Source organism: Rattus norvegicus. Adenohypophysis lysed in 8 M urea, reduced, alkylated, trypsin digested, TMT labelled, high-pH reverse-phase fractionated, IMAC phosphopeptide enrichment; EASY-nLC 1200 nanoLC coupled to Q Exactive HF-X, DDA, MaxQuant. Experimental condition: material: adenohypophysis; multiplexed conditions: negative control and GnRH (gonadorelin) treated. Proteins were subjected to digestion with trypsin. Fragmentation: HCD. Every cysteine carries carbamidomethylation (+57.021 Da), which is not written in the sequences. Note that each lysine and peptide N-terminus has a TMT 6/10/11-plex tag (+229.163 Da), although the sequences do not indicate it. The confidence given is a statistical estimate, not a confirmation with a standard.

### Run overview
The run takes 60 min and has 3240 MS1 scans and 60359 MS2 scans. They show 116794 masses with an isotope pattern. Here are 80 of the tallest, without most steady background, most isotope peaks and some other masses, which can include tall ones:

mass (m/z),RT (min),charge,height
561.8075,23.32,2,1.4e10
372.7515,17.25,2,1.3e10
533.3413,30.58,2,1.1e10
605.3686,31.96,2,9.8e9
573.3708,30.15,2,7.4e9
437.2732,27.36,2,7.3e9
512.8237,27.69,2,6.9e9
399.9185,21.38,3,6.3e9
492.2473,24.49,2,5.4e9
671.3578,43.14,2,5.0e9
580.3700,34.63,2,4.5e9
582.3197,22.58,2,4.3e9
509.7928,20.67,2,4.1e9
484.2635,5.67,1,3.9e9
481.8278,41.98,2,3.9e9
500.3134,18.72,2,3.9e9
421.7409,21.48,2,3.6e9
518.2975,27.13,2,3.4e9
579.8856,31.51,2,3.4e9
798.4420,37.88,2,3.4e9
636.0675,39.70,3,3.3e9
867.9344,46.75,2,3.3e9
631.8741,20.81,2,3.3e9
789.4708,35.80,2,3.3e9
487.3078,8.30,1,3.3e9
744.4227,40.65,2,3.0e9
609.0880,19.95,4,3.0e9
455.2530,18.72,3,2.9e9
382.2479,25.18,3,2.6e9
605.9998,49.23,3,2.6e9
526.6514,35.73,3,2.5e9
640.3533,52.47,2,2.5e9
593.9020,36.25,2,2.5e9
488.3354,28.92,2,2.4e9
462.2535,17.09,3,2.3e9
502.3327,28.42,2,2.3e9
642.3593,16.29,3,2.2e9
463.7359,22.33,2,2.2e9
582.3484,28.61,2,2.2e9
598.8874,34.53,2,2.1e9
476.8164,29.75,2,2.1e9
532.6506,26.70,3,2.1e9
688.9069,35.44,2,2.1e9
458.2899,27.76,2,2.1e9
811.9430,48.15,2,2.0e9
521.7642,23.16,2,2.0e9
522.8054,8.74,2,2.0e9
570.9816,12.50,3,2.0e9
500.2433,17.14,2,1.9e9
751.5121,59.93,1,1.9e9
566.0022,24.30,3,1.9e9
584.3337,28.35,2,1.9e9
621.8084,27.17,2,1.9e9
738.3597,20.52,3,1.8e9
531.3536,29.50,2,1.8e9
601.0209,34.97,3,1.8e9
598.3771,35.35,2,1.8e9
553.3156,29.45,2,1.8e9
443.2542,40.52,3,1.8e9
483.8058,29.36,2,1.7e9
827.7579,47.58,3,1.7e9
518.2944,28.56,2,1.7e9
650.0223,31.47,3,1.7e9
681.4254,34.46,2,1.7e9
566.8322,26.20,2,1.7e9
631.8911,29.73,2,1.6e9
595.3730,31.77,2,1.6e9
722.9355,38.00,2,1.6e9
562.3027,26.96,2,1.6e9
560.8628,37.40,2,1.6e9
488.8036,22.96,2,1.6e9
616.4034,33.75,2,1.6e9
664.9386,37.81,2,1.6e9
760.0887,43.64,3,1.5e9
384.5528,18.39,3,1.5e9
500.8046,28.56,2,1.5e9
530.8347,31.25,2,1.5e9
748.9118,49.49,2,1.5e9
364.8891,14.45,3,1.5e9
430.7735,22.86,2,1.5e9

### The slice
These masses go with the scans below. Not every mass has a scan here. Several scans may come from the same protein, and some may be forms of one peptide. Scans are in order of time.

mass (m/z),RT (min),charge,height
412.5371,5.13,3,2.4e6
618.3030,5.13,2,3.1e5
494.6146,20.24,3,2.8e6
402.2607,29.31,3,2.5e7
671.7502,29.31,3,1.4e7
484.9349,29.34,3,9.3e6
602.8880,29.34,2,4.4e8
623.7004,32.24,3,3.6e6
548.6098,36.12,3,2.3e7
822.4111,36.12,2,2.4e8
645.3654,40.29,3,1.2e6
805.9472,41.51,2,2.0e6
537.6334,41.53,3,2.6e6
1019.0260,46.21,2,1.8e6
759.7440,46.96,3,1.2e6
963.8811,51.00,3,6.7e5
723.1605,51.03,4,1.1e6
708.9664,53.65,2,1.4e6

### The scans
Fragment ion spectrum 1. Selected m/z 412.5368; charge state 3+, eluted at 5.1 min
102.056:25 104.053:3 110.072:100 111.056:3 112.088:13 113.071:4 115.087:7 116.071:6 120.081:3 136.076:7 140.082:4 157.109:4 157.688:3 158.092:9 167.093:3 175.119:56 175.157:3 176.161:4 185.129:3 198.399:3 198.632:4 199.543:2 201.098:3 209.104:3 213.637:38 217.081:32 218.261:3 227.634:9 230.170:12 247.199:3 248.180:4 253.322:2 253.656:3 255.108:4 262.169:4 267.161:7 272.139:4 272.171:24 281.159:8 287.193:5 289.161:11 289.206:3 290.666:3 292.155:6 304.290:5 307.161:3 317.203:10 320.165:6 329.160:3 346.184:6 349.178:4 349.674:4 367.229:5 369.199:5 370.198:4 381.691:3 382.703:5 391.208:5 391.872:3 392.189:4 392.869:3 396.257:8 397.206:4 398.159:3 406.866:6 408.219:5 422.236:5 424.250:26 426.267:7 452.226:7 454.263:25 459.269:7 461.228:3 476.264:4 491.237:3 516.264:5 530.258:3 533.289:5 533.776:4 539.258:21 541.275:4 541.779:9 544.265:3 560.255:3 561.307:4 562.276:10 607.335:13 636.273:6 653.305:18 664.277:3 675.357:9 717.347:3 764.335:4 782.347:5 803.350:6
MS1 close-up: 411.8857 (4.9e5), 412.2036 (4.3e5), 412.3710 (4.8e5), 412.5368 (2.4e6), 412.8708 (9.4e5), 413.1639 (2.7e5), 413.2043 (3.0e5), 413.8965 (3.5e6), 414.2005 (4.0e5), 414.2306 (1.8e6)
Peptide: SHENSYNR
Reliability: 99%
Protein: Pre-mRNA-splicing factor CWC22 homolog (Cwc22, A6HMK0)
Peak identities:
* 175.119 = y1
* 289.161 = y2
* 452.226 = y3
* 539.258 = y4
* 653.305 = y5
* 782.347 = y6
* 317.203 = b1
* 454.263 = b2
* 227.634 = b2++
* 292.155 = b3++
* 349.178 = b4++
* 157.109 = y1-H2O
* 158.092 = y1-NH3
* 272.139 = y2-NH3
* 636.273 = y5-NH3
* 764.335 = y6-H2O
* 289.206 = a1
* 426.267 = a2
* 406.866 = prec-NH3+++
* 102.056 = E immonium
* 110.072 = H immonium
* 112.088 = R-NH3 immonium
* 136.076 = Y immonium
* 230.170 = intact tag

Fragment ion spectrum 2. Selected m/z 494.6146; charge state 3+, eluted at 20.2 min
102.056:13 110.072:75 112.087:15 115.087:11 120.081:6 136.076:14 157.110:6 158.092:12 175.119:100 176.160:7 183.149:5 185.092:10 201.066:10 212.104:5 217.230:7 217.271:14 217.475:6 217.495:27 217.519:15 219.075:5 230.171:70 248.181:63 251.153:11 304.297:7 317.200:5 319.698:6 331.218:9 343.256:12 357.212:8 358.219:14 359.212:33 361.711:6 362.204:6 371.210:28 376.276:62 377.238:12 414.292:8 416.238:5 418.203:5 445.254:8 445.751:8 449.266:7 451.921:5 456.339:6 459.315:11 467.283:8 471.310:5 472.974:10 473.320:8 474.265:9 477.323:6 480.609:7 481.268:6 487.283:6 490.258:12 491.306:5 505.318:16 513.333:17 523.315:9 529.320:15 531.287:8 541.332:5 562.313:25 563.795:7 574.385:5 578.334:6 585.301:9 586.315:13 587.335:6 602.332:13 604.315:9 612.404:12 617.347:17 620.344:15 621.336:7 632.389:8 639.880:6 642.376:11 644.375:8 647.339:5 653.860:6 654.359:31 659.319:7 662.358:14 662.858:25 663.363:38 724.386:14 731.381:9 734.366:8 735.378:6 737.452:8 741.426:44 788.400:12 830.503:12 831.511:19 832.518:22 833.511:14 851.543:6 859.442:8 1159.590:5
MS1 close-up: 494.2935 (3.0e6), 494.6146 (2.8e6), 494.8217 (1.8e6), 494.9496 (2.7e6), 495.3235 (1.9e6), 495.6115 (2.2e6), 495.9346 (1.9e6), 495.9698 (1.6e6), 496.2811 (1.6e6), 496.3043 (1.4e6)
Peptide: EPERPLLQDR
Reliability: 99%
Protein: Senataxin (Setx, A0A8I5ZYQ6)
Peak identities:
* 175.119 = y1
* 418.203 = y3
* 531.287 = y4
* 644.375 = y5
* 741.426 = y6
* 449.266 = y7++
* 562.313 = y9++
* 359.212 = b1
* 585.301 = b3
* 371.210 = b4++
* 654.359 = b9++
* 158.092 = y1-NH3
* 724.386 = b4-NH3
* 362.204 = b4-H2O++
* 331.218 = a1
* 102.056 = E immonium
* 112.087 = R-NH3 immonium
* 230.171 = intact tag

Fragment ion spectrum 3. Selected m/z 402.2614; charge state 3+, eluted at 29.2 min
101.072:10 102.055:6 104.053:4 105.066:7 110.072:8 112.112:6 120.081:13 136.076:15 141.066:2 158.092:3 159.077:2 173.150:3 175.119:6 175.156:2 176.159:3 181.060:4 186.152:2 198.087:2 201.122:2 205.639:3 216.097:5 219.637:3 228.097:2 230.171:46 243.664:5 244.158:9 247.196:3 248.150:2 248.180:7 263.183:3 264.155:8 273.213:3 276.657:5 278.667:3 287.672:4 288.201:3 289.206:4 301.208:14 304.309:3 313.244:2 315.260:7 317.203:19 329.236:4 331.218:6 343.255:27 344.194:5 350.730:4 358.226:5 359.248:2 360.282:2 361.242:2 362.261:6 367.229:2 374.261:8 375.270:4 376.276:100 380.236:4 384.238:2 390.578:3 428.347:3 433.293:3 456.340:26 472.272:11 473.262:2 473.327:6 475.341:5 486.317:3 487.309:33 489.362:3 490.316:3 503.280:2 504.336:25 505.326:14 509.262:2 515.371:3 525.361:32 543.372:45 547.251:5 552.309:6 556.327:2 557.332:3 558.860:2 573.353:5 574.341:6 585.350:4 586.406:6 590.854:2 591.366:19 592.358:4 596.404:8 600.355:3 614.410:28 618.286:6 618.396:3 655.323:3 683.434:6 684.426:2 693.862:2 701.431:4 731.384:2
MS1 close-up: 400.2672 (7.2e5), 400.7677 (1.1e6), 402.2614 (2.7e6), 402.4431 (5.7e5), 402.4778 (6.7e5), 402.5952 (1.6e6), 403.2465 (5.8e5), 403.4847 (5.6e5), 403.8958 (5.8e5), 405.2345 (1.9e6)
Peptide: LLSASQK
Reliability: 85%
Other contenders: anything else 15%
Protein: Cytochrome c oxidase subunit 4 isoform 1, mitochondrial (Cox4i1, P10888)
Peak identities:
* 376.276 = y1
* 504.336 = y2
* 591.366 = y3
* 343.255 = b1
* 456.340 = b2
* 543.372 = b3
* 614.410 = b4
* 359.248 = y1-NH3
* 487.309 = y2-NH3
* 244.158 = y2-NH3++
* 573.353 = y3-H2O
* 574.341 = y3-NH3
* 287.672 = y3-NH3++
* 525.361 = b3-H2O
* 596.404 = b4-H2O
* 683.434 = b5-H2O
* 315.260 = a1
* 428.347 = a2
* 141.066 = SA-H2O internal
* 159.077 = SA internal
* 198.087 = SQ-H2O internal
* 201.122 = LS internal
* 216.097 = SQ internal
* 101.072 = Q immonium
* 230.171 = intact tag

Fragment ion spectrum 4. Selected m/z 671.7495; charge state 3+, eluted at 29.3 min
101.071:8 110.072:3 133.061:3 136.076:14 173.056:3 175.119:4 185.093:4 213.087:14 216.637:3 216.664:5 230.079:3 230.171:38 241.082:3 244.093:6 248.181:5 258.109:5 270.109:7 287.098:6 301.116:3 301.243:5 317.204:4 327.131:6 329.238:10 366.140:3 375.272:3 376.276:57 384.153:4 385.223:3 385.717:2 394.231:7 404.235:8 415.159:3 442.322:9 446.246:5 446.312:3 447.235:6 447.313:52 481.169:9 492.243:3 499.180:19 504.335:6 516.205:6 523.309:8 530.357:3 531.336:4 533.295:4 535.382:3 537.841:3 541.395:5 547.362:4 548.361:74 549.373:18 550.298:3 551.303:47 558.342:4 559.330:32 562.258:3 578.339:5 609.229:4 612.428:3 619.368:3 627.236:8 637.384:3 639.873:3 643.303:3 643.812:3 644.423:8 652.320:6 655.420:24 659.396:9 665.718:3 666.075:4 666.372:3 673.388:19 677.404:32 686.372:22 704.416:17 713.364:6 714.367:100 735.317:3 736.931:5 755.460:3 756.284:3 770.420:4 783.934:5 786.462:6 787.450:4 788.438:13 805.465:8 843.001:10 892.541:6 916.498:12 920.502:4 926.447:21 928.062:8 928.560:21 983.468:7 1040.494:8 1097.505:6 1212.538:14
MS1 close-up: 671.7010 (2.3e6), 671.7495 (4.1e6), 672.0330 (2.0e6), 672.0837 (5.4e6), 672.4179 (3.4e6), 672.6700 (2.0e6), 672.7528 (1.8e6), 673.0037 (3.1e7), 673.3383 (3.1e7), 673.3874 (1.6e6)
Peptide: VIVAQKPDAEQK
Reliability: 99%
Protein: Pre-mRNA-splicing factor CWC22 homolog (Cwc22, A6HMK0)
Peak identities:
* 376.276 = y1
* 504.335 = y2
* 704.416 = y4
* 916.498 = y6
* 637.384 = y7++
* 736.931 = y9++
* 786.462 = y10++
* 843.001 = y11++
* 329.238 = b1
* 442.322 = b2
* 541.395 = b3
* 612.428 = b4
* 549.373 = b6++
* 655.420 = b8++
* 755.460 = b10++
* 301.243 = a1
* 666.075 = prec-NH3+++
* 101.071 = Q immonium
* 230.171 = intact tag

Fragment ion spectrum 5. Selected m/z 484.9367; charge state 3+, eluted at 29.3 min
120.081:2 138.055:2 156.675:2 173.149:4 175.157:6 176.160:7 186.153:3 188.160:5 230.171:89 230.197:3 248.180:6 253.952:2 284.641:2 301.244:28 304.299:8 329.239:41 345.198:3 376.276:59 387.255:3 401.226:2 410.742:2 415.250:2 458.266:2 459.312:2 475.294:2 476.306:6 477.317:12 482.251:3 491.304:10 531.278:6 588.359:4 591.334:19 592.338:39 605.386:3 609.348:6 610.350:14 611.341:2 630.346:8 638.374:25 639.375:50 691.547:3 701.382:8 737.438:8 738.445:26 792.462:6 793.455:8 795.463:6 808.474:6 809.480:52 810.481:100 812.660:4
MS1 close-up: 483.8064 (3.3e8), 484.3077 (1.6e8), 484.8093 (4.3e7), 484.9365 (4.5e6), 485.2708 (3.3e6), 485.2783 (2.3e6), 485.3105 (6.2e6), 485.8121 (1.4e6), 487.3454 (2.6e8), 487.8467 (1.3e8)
Peptide: DWVAM[Oxidation]QTK
Reliability: 90%
Protein: Cytochrome c oxidase subunit 4 isoform 1, mitochondrial (Cox4i1, P10888)
Peak identities:
* 376.276 = y1
* 605.386 = y3
* 345.198 = b1
* 531.278 = b2
* 630.346 = b3
* 701.382 = b4
* 459.312 = y2-H2O
* 588.359 = y3-NH3
* 230.171 = intact tag

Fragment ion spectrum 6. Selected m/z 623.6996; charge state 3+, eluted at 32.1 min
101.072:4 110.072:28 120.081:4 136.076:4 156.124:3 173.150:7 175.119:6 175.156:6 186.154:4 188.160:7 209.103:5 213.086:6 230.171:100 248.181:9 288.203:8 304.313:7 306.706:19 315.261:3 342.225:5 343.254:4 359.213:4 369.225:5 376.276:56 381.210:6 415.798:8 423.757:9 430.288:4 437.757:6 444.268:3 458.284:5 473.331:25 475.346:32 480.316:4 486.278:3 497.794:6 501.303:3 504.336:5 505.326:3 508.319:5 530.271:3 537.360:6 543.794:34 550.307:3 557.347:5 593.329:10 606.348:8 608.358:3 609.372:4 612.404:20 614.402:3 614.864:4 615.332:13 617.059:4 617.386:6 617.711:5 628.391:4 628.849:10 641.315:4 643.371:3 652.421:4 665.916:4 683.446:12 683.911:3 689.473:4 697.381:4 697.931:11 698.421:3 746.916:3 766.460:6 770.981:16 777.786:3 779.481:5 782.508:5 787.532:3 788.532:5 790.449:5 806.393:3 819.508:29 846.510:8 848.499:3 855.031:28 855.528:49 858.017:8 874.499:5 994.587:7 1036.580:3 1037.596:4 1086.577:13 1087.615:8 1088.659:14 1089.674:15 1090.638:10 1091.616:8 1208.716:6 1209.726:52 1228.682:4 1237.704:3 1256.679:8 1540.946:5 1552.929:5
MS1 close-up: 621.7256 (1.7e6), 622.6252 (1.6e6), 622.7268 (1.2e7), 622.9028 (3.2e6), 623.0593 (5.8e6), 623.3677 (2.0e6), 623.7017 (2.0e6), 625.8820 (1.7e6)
Peptide: RDYPLPDVAHVK selected as M+1
Reliability: 99%
Protein: Cytochrome c oxidase subunit 4 isoform 1, mitochondrial (Cox4i1, P10888)
Peak identities:
* 376.276 = y1
* 475.346 = y2
* 612.404 = y3
* 306.706 = y3++
* 683.446 = y4
* 342.225 = y4++
* 782.508 = y5
* 994.587 = y7
* 497.794 = y7++
* 501.303 = b2
* 381.210 = b4++
* 874.499 = b5
* 437.757 = b5++
* 486.278 = b6++
* 1086.577 = b7
* 543.794 = b7++
* 593.329 = b8++
* 1256.679 = b9
* 628.849 = b9++
* 697.381 = b10++
* 746.916 = b11++
* 1089.674 = y8-H2O
* 1090.638 = y8-NH3
* 846.510 = a5
* 110.072 = H immonium
* 136.076 = Y immonium
* 230.171 = intact tag

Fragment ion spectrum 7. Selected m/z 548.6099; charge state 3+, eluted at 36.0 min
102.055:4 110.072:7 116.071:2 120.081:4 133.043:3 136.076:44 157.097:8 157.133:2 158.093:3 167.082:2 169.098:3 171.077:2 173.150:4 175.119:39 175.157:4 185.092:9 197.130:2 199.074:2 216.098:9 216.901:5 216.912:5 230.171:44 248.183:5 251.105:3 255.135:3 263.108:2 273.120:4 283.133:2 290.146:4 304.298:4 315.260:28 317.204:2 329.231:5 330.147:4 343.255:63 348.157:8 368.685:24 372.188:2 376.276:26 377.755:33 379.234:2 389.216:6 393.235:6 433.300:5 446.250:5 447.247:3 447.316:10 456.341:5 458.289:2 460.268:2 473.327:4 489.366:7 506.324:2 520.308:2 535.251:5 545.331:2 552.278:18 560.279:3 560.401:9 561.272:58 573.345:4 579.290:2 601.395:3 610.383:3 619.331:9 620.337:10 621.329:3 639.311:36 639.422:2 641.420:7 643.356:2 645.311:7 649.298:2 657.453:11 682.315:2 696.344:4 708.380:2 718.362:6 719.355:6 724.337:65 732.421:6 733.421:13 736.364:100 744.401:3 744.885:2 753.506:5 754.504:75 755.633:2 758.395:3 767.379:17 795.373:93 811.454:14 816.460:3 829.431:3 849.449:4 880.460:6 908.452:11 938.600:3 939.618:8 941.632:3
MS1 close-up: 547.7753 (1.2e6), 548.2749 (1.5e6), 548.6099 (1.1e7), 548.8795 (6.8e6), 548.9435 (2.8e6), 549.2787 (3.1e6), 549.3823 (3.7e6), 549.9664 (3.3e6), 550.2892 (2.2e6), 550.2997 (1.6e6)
Peptide: SEDYALPSYVDR
Reliability: 99%
Protein: Cytochrome c oxidase subunit 4 isoform 1, mitochondrial (Cox4i1, P10888)
Peak identities:
* 175.119 = y1
* 290.146 = y2
* 389.216 = y3
* 552.278 = y4
* 639.311 = y5
* 736.364 = y6
* 368.685 = y6++
* 849.449 = y7
* 317.204 = b1
* 446.250 = b2
* 561.272 = b3
* 724.337 = b4
* 795.373 = b5
* 908.452 = b6
* 158.093 = y1-NH3
* 273.120 = y2-NH3
* 372.188 = y3-NH3
* 535.251 = y4-NH3
* 696.344 = a4
* 767.379 = a5
* 880.460 = a6
* 157.097 = PS-CO internal
* 167.082 = PS-H2O internal
* 185.092 = PS internal
* 251.105 = SY internal
* 330.147 = PSY-H2O internal
* 348.157 = PSY internal
* 102.055 = E immonium
* 136.076 = Y immonium
* 230.171 = intact tag

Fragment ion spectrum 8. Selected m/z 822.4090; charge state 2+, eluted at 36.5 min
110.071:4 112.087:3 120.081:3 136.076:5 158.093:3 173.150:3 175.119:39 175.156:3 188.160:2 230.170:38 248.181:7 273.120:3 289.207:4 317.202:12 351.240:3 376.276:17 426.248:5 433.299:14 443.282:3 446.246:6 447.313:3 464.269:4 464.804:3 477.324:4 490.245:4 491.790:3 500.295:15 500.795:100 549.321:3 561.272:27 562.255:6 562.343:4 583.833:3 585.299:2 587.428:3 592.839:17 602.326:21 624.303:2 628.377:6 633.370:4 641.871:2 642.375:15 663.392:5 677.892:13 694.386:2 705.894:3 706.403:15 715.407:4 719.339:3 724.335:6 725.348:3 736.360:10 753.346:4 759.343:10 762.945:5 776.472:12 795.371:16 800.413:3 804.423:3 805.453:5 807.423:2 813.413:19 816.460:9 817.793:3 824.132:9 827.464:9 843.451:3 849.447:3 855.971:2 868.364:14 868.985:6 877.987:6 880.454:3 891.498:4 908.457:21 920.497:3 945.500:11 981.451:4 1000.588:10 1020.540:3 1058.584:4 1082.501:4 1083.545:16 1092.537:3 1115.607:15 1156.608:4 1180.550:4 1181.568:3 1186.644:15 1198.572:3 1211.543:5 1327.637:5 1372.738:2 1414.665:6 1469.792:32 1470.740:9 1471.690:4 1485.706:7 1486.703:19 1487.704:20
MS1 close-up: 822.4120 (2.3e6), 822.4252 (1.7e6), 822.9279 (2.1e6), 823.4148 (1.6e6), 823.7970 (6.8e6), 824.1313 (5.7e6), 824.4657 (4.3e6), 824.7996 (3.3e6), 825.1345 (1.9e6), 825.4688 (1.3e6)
Same neutral mass as scan 7, in a different charge state and at about the same time. The peaks in common include scan 7's b2, b3, b4, b5, b6, y1, y6 and y7.
Peptide: SEDYALPSYVDR
Reliability: 99%
Protein: Cytochrome c oxidase subunit 4 isoform 1, mitochondrial (Cox4i1, P10888)
Peak identities:
* 175.119 = y1
* 736.360 = y6
* 849.447 = y7
* 1083.545 = y9
* 1198.572 = y10
* 317.202 = b1
* 446.246 = b2
* 561.272 = b3
* 724.335 = b4
* 795.371 = b5
* 908.457 = b6
* 1092.537 = b8
* 158.093 = y1-NH3
* 273.120 = y2-NH3
* 719.339 = y6-NH3
* 1180.550 = y10-H2O
* 289.207 = a1
* 813.413 = prec-H2O++
* 562.255 = PSYVD internal
* 112.087 = R-NH3 immonium
* 136.076 = Y immonium
* 230.170 = intact tag

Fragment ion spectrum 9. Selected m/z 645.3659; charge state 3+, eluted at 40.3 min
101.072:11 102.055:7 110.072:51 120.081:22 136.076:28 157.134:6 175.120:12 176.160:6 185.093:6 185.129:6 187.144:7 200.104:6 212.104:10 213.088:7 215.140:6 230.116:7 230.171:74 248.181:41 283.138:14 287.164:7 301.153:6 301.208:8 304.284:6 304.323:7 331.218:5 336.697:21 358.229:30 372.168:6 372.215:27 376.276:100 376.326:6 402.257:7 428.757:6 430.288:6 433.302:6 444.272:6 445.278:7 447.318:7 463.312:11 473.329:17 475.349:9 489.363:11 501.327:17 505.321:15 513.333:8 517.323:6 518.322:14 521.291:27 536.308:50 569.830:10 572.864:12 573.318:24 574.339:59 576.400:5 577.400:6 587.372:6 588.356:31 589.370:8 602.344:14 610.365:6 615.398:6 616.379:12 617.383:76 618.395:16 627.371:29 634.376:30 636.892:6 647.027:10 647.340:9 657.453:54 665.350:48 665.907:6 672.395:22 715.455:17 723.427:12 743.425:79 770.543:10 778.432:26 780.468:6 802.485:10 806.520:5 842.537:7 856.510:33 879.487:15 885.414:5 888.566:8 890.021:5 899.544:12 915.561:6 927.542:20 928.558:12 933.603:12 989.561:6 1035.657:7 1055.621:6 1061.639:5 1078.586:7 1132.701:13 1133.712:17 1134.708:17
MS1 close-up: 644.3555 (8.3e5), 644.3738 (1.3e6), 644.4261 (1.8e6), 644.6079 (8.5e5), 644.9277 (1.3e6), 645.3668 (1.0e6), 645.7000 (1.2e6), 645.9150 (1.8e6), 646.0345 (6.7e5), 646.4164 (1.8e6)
Peptide: TNQVAIAQTLECK
Reliability: 99%
Protein: Nocturnin (Noct, Q9ET55)
Peak identities:
* 376.276 = y1
* 536.308 = y2
* 665.350 = y3
* 778.432 = y4
* 879.487 = y5
* 1078.586 = y7
* 331.218 = b1
* 573.318 = b3
* 672.395 = b4
* 743.425 = b5
* 856.510 = b6
* 927.542 = b7
* 1055.621 = b8
* 647.340 = y3-H2O
* 283.138 = AQT-H2O internal
* 301.153 = AQT internal
* 101.072 = Q immonium
* 102.055 = E immonium
* 230.171 = intact tag

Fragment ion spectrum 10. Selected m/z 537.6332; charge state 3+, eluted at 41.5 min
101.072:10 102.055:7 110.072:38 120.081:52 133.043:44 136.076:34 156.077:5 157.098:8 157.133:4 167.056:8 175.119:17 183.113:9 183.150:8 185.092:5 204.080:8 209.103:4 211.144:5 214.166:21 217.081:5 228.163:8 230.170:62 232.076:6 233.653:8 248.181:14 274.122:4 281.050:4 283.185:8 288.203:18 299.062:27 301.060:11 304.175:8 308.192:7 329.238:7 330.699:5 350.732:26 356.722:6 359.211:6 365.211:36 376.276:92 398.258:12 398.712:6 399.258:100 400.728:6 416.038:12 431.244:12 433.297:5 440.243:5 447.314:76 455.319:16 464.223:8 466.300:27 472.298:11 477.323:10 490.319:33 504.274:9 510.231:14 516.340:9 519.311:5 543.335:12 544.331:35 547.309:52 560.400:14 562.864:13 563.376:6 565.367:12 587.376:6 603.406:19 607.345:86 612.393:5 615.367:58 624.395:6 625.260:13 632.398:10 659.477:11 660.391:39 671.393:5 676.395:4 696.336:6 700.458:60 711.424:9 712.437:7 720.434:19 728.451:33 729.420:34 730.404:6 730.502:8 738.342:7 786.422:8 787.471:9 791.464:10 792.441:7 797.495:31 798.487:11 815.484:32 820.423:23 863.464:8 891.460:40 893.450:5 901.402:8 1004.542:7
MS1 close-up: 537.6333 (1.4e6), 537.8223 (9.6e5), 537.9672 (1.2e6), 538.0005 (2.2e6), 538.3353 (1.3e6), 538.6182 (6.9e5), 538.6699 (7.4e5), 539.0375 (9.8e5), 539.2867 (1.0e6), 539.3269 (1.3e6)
Peptide: GPYICALCAK
Reliability: 99%
Protein: MYC associated zinc finger protein (Maz, A0A8I5YBK6)
Peak identities:
* 376.276 = y1
* 447.314 = y2
* 607.345 = y3
* 304.175 = y3++
* 720.434 = y4
* 791.464 = y5
* 547.309 = b3
* 660.391 = b4
* 820.423 = b5
* 891.460 = b6
* 1004.542 = b7
* 519.311 = a3
* 632.398 = a4
* 863.464 = a6
* 133.043 = C(cam) immonium
* 136.076 = Y immonium
* 230.170 = intact tag

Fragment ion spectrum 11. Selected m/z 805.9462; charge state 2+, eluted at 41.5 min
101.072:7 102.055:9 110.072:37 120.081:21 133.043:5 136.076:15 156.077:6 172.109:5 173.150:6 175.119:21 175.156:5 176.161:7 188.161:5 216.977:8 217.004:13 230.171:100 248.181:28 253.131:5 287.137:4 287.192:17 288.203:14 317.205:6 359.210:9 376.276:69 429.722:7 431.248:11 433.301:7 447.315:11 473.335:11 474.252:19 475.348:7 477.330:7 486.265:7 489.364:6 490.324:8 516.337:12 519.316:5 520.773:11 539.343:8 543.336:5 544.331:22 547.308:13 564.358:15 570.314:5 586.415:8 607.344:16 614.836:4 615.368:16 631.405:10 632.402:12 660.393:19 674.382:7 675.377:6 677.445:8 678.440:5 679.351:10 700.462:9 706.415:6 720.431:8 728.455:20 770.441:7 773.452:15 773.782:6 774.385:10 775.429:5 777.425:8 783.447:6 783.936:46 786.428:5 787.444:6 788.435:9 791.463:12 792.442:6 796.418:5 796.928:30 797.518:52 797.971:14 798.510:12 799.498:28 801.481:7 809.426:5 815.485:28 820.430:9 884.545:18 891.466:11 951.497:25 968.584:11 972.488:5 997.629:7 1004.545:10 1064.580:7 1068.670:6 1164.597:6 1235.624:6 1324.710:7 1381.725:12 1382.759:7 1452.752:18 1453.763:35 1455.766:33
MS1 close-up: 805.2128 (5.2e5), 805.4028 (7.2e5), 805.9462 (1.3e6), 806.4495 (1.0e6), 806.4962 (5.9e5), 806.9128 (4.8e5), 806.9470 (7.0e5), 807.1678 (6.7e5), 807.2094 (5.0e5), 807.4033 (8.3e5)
Same neutral mass as scan 10, at another charge and at about the same time. Shared peaks include scan 10's b5, b6, b7, y1, y2, y3, y4 and y5.
Peptide: GPYICALCAK
Reliability: 99%
Protein: MYC associated zinc finger protein (Maz, A0A8I5YBK6)
Peak identities:
* 376.276 = y1
* 447.315 = y2
* 607.344 = y3
* 720.431 = y4
* 791.463 = y5
* 951.497 = y6
* 1064.580 = y7
* 1324.710 = y9
* 287.192 = b1
* 547.308 = b3
* 660.393 = b4
* 820.430 = b5
* 891.466 = b6
* 1004.545 = b7
* 1235.624 = b9
* 519.316 = a3
* 632.402 = a4
* 796.928 = prec-H2O++
* 133.043 = C(cam) immonium
* 136.076 = Y immonium
* 230.171 = intact tag

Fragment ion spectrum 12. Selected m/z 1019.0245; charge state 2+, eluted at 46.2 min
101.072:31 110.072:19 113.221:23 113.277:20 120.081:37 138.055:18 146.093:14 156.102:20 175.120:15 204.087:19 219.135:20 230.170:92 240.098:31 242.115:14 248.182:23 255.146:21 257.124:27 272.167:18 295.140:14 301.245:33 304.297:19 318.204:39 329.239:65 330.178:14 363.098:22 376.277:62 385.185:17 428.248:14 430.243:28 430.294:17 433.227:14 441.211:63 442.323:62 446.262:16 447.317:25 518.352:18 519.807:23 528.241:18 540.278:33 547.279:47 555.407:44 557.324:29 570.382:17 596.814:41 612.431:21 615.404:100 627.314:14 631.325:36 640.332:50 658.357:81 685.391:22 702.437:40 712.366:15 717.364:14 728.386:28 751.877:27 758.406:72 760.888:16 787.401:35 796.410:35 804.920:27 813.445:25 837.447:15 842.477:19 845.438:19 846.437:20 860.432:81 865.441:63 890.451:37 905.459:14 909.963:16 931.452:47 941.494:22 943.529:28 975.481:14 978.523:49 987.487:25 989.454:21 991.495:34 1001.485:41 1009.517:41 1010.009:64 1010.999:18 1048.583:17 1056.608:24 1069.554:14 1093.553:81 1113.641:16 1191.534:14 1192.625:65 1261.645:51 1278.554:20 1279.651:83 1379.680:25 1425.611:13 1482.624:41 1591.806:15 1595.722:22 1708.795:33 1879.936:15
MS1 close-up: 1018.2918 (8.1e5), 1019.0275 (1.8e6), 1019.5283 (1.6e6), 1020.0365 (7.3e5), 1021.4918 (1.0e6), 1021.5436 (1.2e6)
Peptide: VLLGFSSDESDVEASPR
Reliability: 99%
Protein: Inner nuclear membrane protein Man1 (Lemd3, A0A8I6GK62)
Peak identities:
* 175.120 = y1
* 272.167 = y2
* 430.243 = y4
* 658.357 = y6
* 989.454 = y9
* 1191.534 = y11
* 1278.554 = y12
* 1425.611 = y13
* 1482.624 = y14
* 1595.722 = y15
* 1708.795 = y16
* 329.239 = b1
* 442.323 = b2
* 555.407 = b3
* 612.431 = b4
* 1048.583 = b8
* 1379.680 = b11
* 255.146 = y2-NH3
* 640.332 = y6-H2O
* 301.245 = a1
* 1010.009 = prec-H2O++
* 120.081 = F immonium
* 230.170 = intact tag

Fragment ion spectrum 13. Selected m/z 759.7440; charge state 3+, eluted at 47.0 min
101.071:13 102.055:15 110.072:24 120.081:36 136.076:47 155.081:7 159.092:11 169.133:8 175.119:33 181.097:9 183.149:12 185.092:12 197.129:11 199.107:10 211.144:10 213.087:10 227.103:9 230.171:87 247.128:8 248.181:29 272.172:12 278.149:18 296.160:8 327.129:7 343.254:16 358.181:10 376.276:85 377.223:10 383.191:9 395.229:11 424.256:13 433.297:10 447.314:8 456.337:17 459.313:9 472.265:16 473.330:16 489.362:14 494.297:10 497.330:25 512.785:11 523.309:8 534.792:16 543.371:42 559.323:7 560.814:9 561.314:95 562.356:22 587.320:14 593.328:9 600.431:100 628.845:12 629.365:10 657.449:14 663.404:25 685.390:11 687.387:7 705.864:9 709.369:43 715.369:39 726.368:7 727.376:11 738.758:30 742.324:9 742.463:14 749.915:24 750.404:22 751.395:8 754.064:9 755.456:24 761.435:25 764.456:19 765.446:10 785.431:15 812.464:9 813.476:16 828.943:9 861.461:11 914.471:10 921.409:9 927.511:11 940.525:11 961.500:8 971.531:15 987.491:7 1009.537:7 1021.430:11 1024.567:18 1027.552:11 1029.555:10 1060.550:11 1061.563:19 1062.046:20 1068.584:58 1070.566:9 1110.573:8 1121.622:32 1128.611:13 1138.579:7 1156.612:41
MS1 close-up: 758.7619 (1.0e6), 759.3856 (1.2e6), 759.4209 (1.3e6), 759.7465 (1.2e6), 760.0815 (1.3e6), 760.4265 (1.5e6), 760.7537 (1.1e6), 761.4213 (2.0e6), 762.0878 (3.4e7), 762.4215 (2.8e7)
Peptide: LLSPDGQSEPPYTTWK
Reliability: 99%
Protein: Nocturnin (Noct, Q9ET55)
Peak identities:
* 376.276 = y1
* 562.356 = y2
* 663.404 = y3
* 764.456 = y4
* 927.511 = y5
* 1024.567 = y6
* 512.785 = y6++
* 1121.622 = y7
* 561.314 = y7++
* 343.254 = b1
* 456.337 = b2
* 543.371 = b3
* 755.456 = b5
* 812.464 = b6
* 940.525 = b7
* 1027.552 = b8
* 1156.612 = b9
* 1009.537 = b8-H2O
* 1138.579 = b9-H2O
* 1128.611 = a9
* 754.064 = prec-NH3+++
* 101.071 = Q immonium
* 102.055 = E immonium
* 136.076 = Y immonium
* 159.092 = W immonium
* 230.171 = intact tag

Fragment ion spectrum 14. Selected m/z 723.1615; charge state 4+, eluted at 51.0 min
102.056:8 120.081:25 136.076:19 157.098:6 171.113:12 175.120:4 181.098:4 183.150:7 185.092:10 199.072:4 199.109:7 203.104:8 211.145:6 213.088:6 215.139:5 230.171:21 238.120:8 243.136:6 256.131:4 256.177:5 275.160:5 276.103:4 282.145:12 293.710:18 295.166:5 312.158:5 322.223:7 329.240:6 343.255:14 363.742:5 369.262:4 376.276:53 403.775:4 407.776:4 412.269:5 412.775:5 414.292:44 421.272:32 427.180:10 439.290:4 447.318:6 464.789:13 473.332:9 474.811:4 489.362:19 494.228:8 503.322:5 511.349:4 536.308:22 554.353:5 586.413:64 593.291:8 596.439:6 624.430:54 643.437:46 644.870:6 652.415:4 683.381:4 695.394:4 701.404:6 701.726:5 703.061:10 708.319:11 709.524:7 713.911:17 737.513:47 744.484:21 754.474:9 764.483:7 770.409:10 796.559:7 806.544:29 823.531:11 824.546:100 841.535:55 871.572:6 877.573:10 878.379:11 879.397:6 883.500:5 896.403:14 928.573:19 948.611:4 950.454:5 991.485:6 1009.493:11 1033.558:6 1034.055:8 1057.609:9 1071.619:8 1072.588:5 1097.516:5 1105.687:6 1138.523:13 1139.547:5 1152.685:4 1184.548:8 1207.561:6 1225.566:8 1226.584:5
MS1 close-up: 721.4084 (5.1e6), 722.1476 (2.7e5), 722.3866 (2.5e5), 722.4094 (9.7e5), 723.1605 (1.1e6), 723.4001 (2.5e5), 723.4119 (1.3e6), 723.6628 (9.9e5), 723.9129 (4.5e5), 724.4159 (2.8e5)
Peptide: LAPLLSPPSPDVDSTLESPTGPLK
Reliability: 99%
Protein: Inner nuclear membrane protein Man1 (Lemd3, A0A8I6GK62)
Peak identities:
* 376.276 = y1
* 489.362 = y2
* 586.413 = y3
* 293.710 = y3++
* 643.437 = y4
* 322.223 = y4++
* 744.484 = y5
* 841.535 = y6
* 421.272 = y6++
* 928.573 = y7
* 464.789 = y7++
* 1057.609 = y8
* 1033.558 = y18++
* 343.255 = b1
* 414.292 = b2
* 511.349 = b3
* 624.430 = b4
* 737.513 = b5
* 824.546 = b6
* 1105.687 = b9
* 363.742 = y5-H2O++
* 823.531 = y6-H2O
* 412.269 = y6-H2O++
* 1152.685 = y9-H2O
* 806.544 = b6-H2O
* 596.439 = a4
* 709.524 = a5
* 157.098 = SP-CO internal
* 171.113 = PT-CO internal
* 181.098 = PT-H2O internal
* 183.150 = PL-CO internal
* 185.092 = SP internal
* 199.109 = PT internal
* 211.145 = PL internal
* 213.088 = PD internal
* 215.139 = TL internal
* 238.120 = PTG-H2O internal
* 243.136 = LE internal
* 256.131 = PTG internal
* 282.145 = SPP internal
* 312.158 = PDV internal
* 427.180 = PDVD internal
* 494.228 = PPSPD internal
* 593.291 = PPSPDV internal
* 102.056 = E immonium
* 230.171 = intact tag
* 1034.055 = y18++ 13C

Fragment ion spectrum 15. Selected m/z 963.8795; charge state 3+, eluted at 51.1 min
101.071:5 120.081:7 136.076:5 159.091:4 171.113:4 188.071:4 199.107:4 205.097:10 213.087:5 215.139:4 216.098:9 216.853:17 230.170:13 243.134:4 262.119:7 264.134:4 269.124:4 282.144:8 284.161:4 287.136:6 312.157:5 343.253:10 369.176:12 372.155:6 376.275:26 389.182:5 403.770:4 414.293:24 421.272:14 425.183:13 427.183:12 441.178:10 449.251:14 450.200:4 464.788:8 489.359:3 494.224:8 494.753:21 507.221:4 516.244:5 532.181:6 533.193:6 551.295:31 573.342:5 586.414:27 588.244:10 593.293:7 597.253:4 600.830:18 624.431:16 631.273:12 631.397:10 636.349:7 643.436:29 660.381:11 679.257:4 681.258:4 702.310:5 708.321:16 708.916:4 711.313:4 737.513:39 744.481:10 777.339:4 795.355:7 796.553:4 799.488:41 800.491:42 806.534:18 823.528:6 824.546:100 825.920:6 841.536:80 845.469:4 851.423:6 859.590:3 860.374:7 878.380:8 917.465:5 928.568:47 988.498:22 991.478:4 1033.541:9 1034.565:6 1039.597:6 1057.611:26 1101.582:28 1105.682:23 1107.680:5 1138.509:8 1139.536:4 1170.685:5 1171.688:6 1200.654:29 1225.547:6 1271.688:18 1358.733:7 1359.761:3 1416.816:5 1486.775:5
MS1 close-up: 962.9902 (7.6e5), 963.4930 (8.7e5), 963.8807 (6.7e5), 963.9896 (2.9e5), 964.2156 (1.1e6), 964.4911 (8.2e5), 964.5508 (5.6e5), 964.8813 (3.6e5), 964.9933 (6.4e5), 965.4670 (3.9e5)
The same neutral mass as scan 14, at another charge and at about the same time. Recurring here: that scan's y4, y5, y6, y6++, y7, y7++, y8 and y18++.
Peptide: LAPLLSPPSPDVDSTLESPTGPLK
Reliability: 99%
Protein: Inner nuclear membrane protein Man1 (Lemd3, A0A8I6GK62)
Peak identities:
* 376.275 = y1
* 489.359 = y2
* 586.414 = y3
* 643.436 = y4
* 744.481 = y5
* 841.536 = y6
* 421.272 = y6++
* 928.568 = y7
* 464.788 = y7++
* 1057.611 = y8
* 1170.685 = y9
* 1033.541 = y18++
* 343.253 = b1
* 414.293 = b2
* 624.431 = b4
* 737.513 = b5
* 824.546 = b6
* 1105.682 = b9
* 1416.816 = b12
* 823.528 = y6-H2O
* 1039.597 = y8-H2O
* 806.534 = b6-H2O
* 796.553 = a6
* 171.113 = PT-CO internal
* 199.107 = PT internal
* 213.087 = PD internal
* 215.139 = TL internal
* 243.134 = LE internal
* 264.134 = SPP-H2O internal
* 282.144 = SPP internal
* 312.157 = PDV internal
* 369.176 = SPPS internal
* 427.183 = PDVD internal
* 494.224 = PPSPD internal
* 593.293 = PPSPDV internal
* 230.170 = intact tag
* 1171.688 = y9 13C

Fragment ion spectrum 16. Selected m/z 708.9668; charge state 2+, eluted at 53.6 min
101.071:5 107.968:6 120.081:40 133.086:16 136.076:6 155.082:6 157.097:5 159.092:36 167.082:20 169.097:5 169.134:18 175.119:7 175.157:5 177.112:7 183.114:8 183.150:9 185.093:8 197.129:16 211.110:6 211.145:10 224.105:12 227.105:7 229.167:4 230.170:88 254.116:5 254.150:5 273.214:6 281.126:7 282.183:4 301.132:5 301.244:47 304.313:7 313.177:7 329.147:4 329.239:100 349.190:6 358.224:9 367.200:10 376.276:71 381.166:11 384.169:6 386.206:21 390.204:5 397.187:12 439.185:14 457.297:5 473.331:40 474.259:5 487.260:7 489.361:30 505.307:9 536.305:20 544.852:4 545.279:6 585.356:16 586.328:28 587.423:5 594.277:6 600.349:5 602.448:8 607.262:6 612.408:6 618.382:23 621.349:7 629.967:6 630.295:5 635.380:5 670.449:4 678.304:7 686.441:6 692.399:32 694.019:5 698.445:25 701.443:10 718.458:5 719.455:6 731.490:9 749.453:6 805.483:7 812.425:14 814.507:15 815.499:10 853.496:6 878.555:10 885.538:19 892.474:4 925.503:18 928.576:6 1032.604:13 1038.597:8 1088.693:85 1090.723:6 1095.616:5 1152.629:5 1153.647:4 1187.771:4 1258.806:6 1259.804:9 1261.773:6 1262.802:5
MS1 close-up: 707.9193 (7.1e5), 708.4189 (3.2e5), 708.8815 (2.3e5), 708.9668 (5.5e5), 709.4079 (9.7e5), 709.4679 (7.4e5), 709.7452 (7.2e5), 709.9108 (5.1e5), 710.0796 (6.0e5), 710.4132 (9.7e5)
Peptide: VPLFEILK
Reliability: 99%
Protein: Senataxin (Setx, A0A8I5ZYQ6)
Peak identities:
* 376.276 = y1
* 489.361 = y2
* 602.448 = y3
* 731.490 = y4
* 878.555 = y5
* 1088.693 = y7
* 544.852 = y7++
* 329.239 = b1
* 686.441 = b4
* 815.499 = b5
* 928.576 = b6
* 301.244 = a1
* 390.204 = LFE internal
* 487.260 = PLFE internal
* 120.081 = F immonium
* 230.170 = intact tag

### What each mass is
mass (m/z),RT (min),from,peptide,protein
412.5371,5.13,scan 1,SHENSYNR,Cwc22
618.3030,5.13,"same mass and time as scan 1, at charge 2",SHENSYNR,Cwc22
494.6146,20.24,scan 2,EPERPLLQDR,Setx
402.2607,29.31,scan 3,LLSASQK,Cox4i1
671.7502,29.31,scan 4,VIVAQKPDAEQK,Cwc22
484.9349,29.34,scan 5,DWVAM[Oxidation]QTK,Cox4i1
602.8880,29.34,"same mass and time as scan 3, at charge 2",LLSASQK,Cox4i1
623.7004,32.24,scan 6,RDYPLPDVAHVK selected as M+1,Cox4i1
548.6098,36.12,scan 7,SEDYALPSYVDR,Cox4i1
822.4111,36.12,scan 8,SEDYALPSYVDR,Cox4i1
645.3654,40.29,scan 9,TNQVAIAQTLECK,Noct
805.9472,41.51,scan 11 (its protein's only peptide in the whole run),GPYICALCAK,Maz (rests on one peptide)
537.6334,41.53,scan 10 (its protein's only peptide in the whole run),GPYICALCAK,Maz (rests on one peptide)
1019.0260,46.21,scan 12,VLLGFSSDESDVEASPR,Lemd3
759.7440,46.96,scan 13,LLSPDGQSEPPYTTWK,Noct
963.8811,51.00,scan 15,LAPLLSPPSPDVDSTLESPTGPLK,Lemd3
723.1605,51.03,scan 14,LAPLLSPPSPDVDSTLESPTGPLK,Lemd3
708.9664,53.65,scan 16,VPLFEILK,Setx

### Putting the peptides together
- Scans 1 and 4: 2 peptides of Pre-mRNA-splicing factor CWC22 homolog (Cwc22, A6HMK0). These scans cover residues 655-666 and 789-796 of its 906 residues.
- Scans 2 and 16: 2 peptides of Senataxin (Setx, A0A8I5ZYQ6). These scans cover residues 112-119 and 2552-2561 of its 2702 residues.
- Scans 3, 5, 6, 7 and 8: 4 peptides of Cytochrome c oxidase subunit 4 isoform 1, mitochondrial (Cox4i1, P10888). These scans cover residues 30-60 and 136-143 of its 169 residues.
- Scans 9 and 13: 2 peptides of Nocturnin (Noct, Q9ET55). These scans cover residues 259-271 and 347-362 of its 428 residues.
- Scans 12, 14 and 15: 2 peptides of Inner nuclear membrane protein Man1 (Lemd3, A0A8I6GK62). These scans cover residues 135-151 and 368-391 of its 914 residues.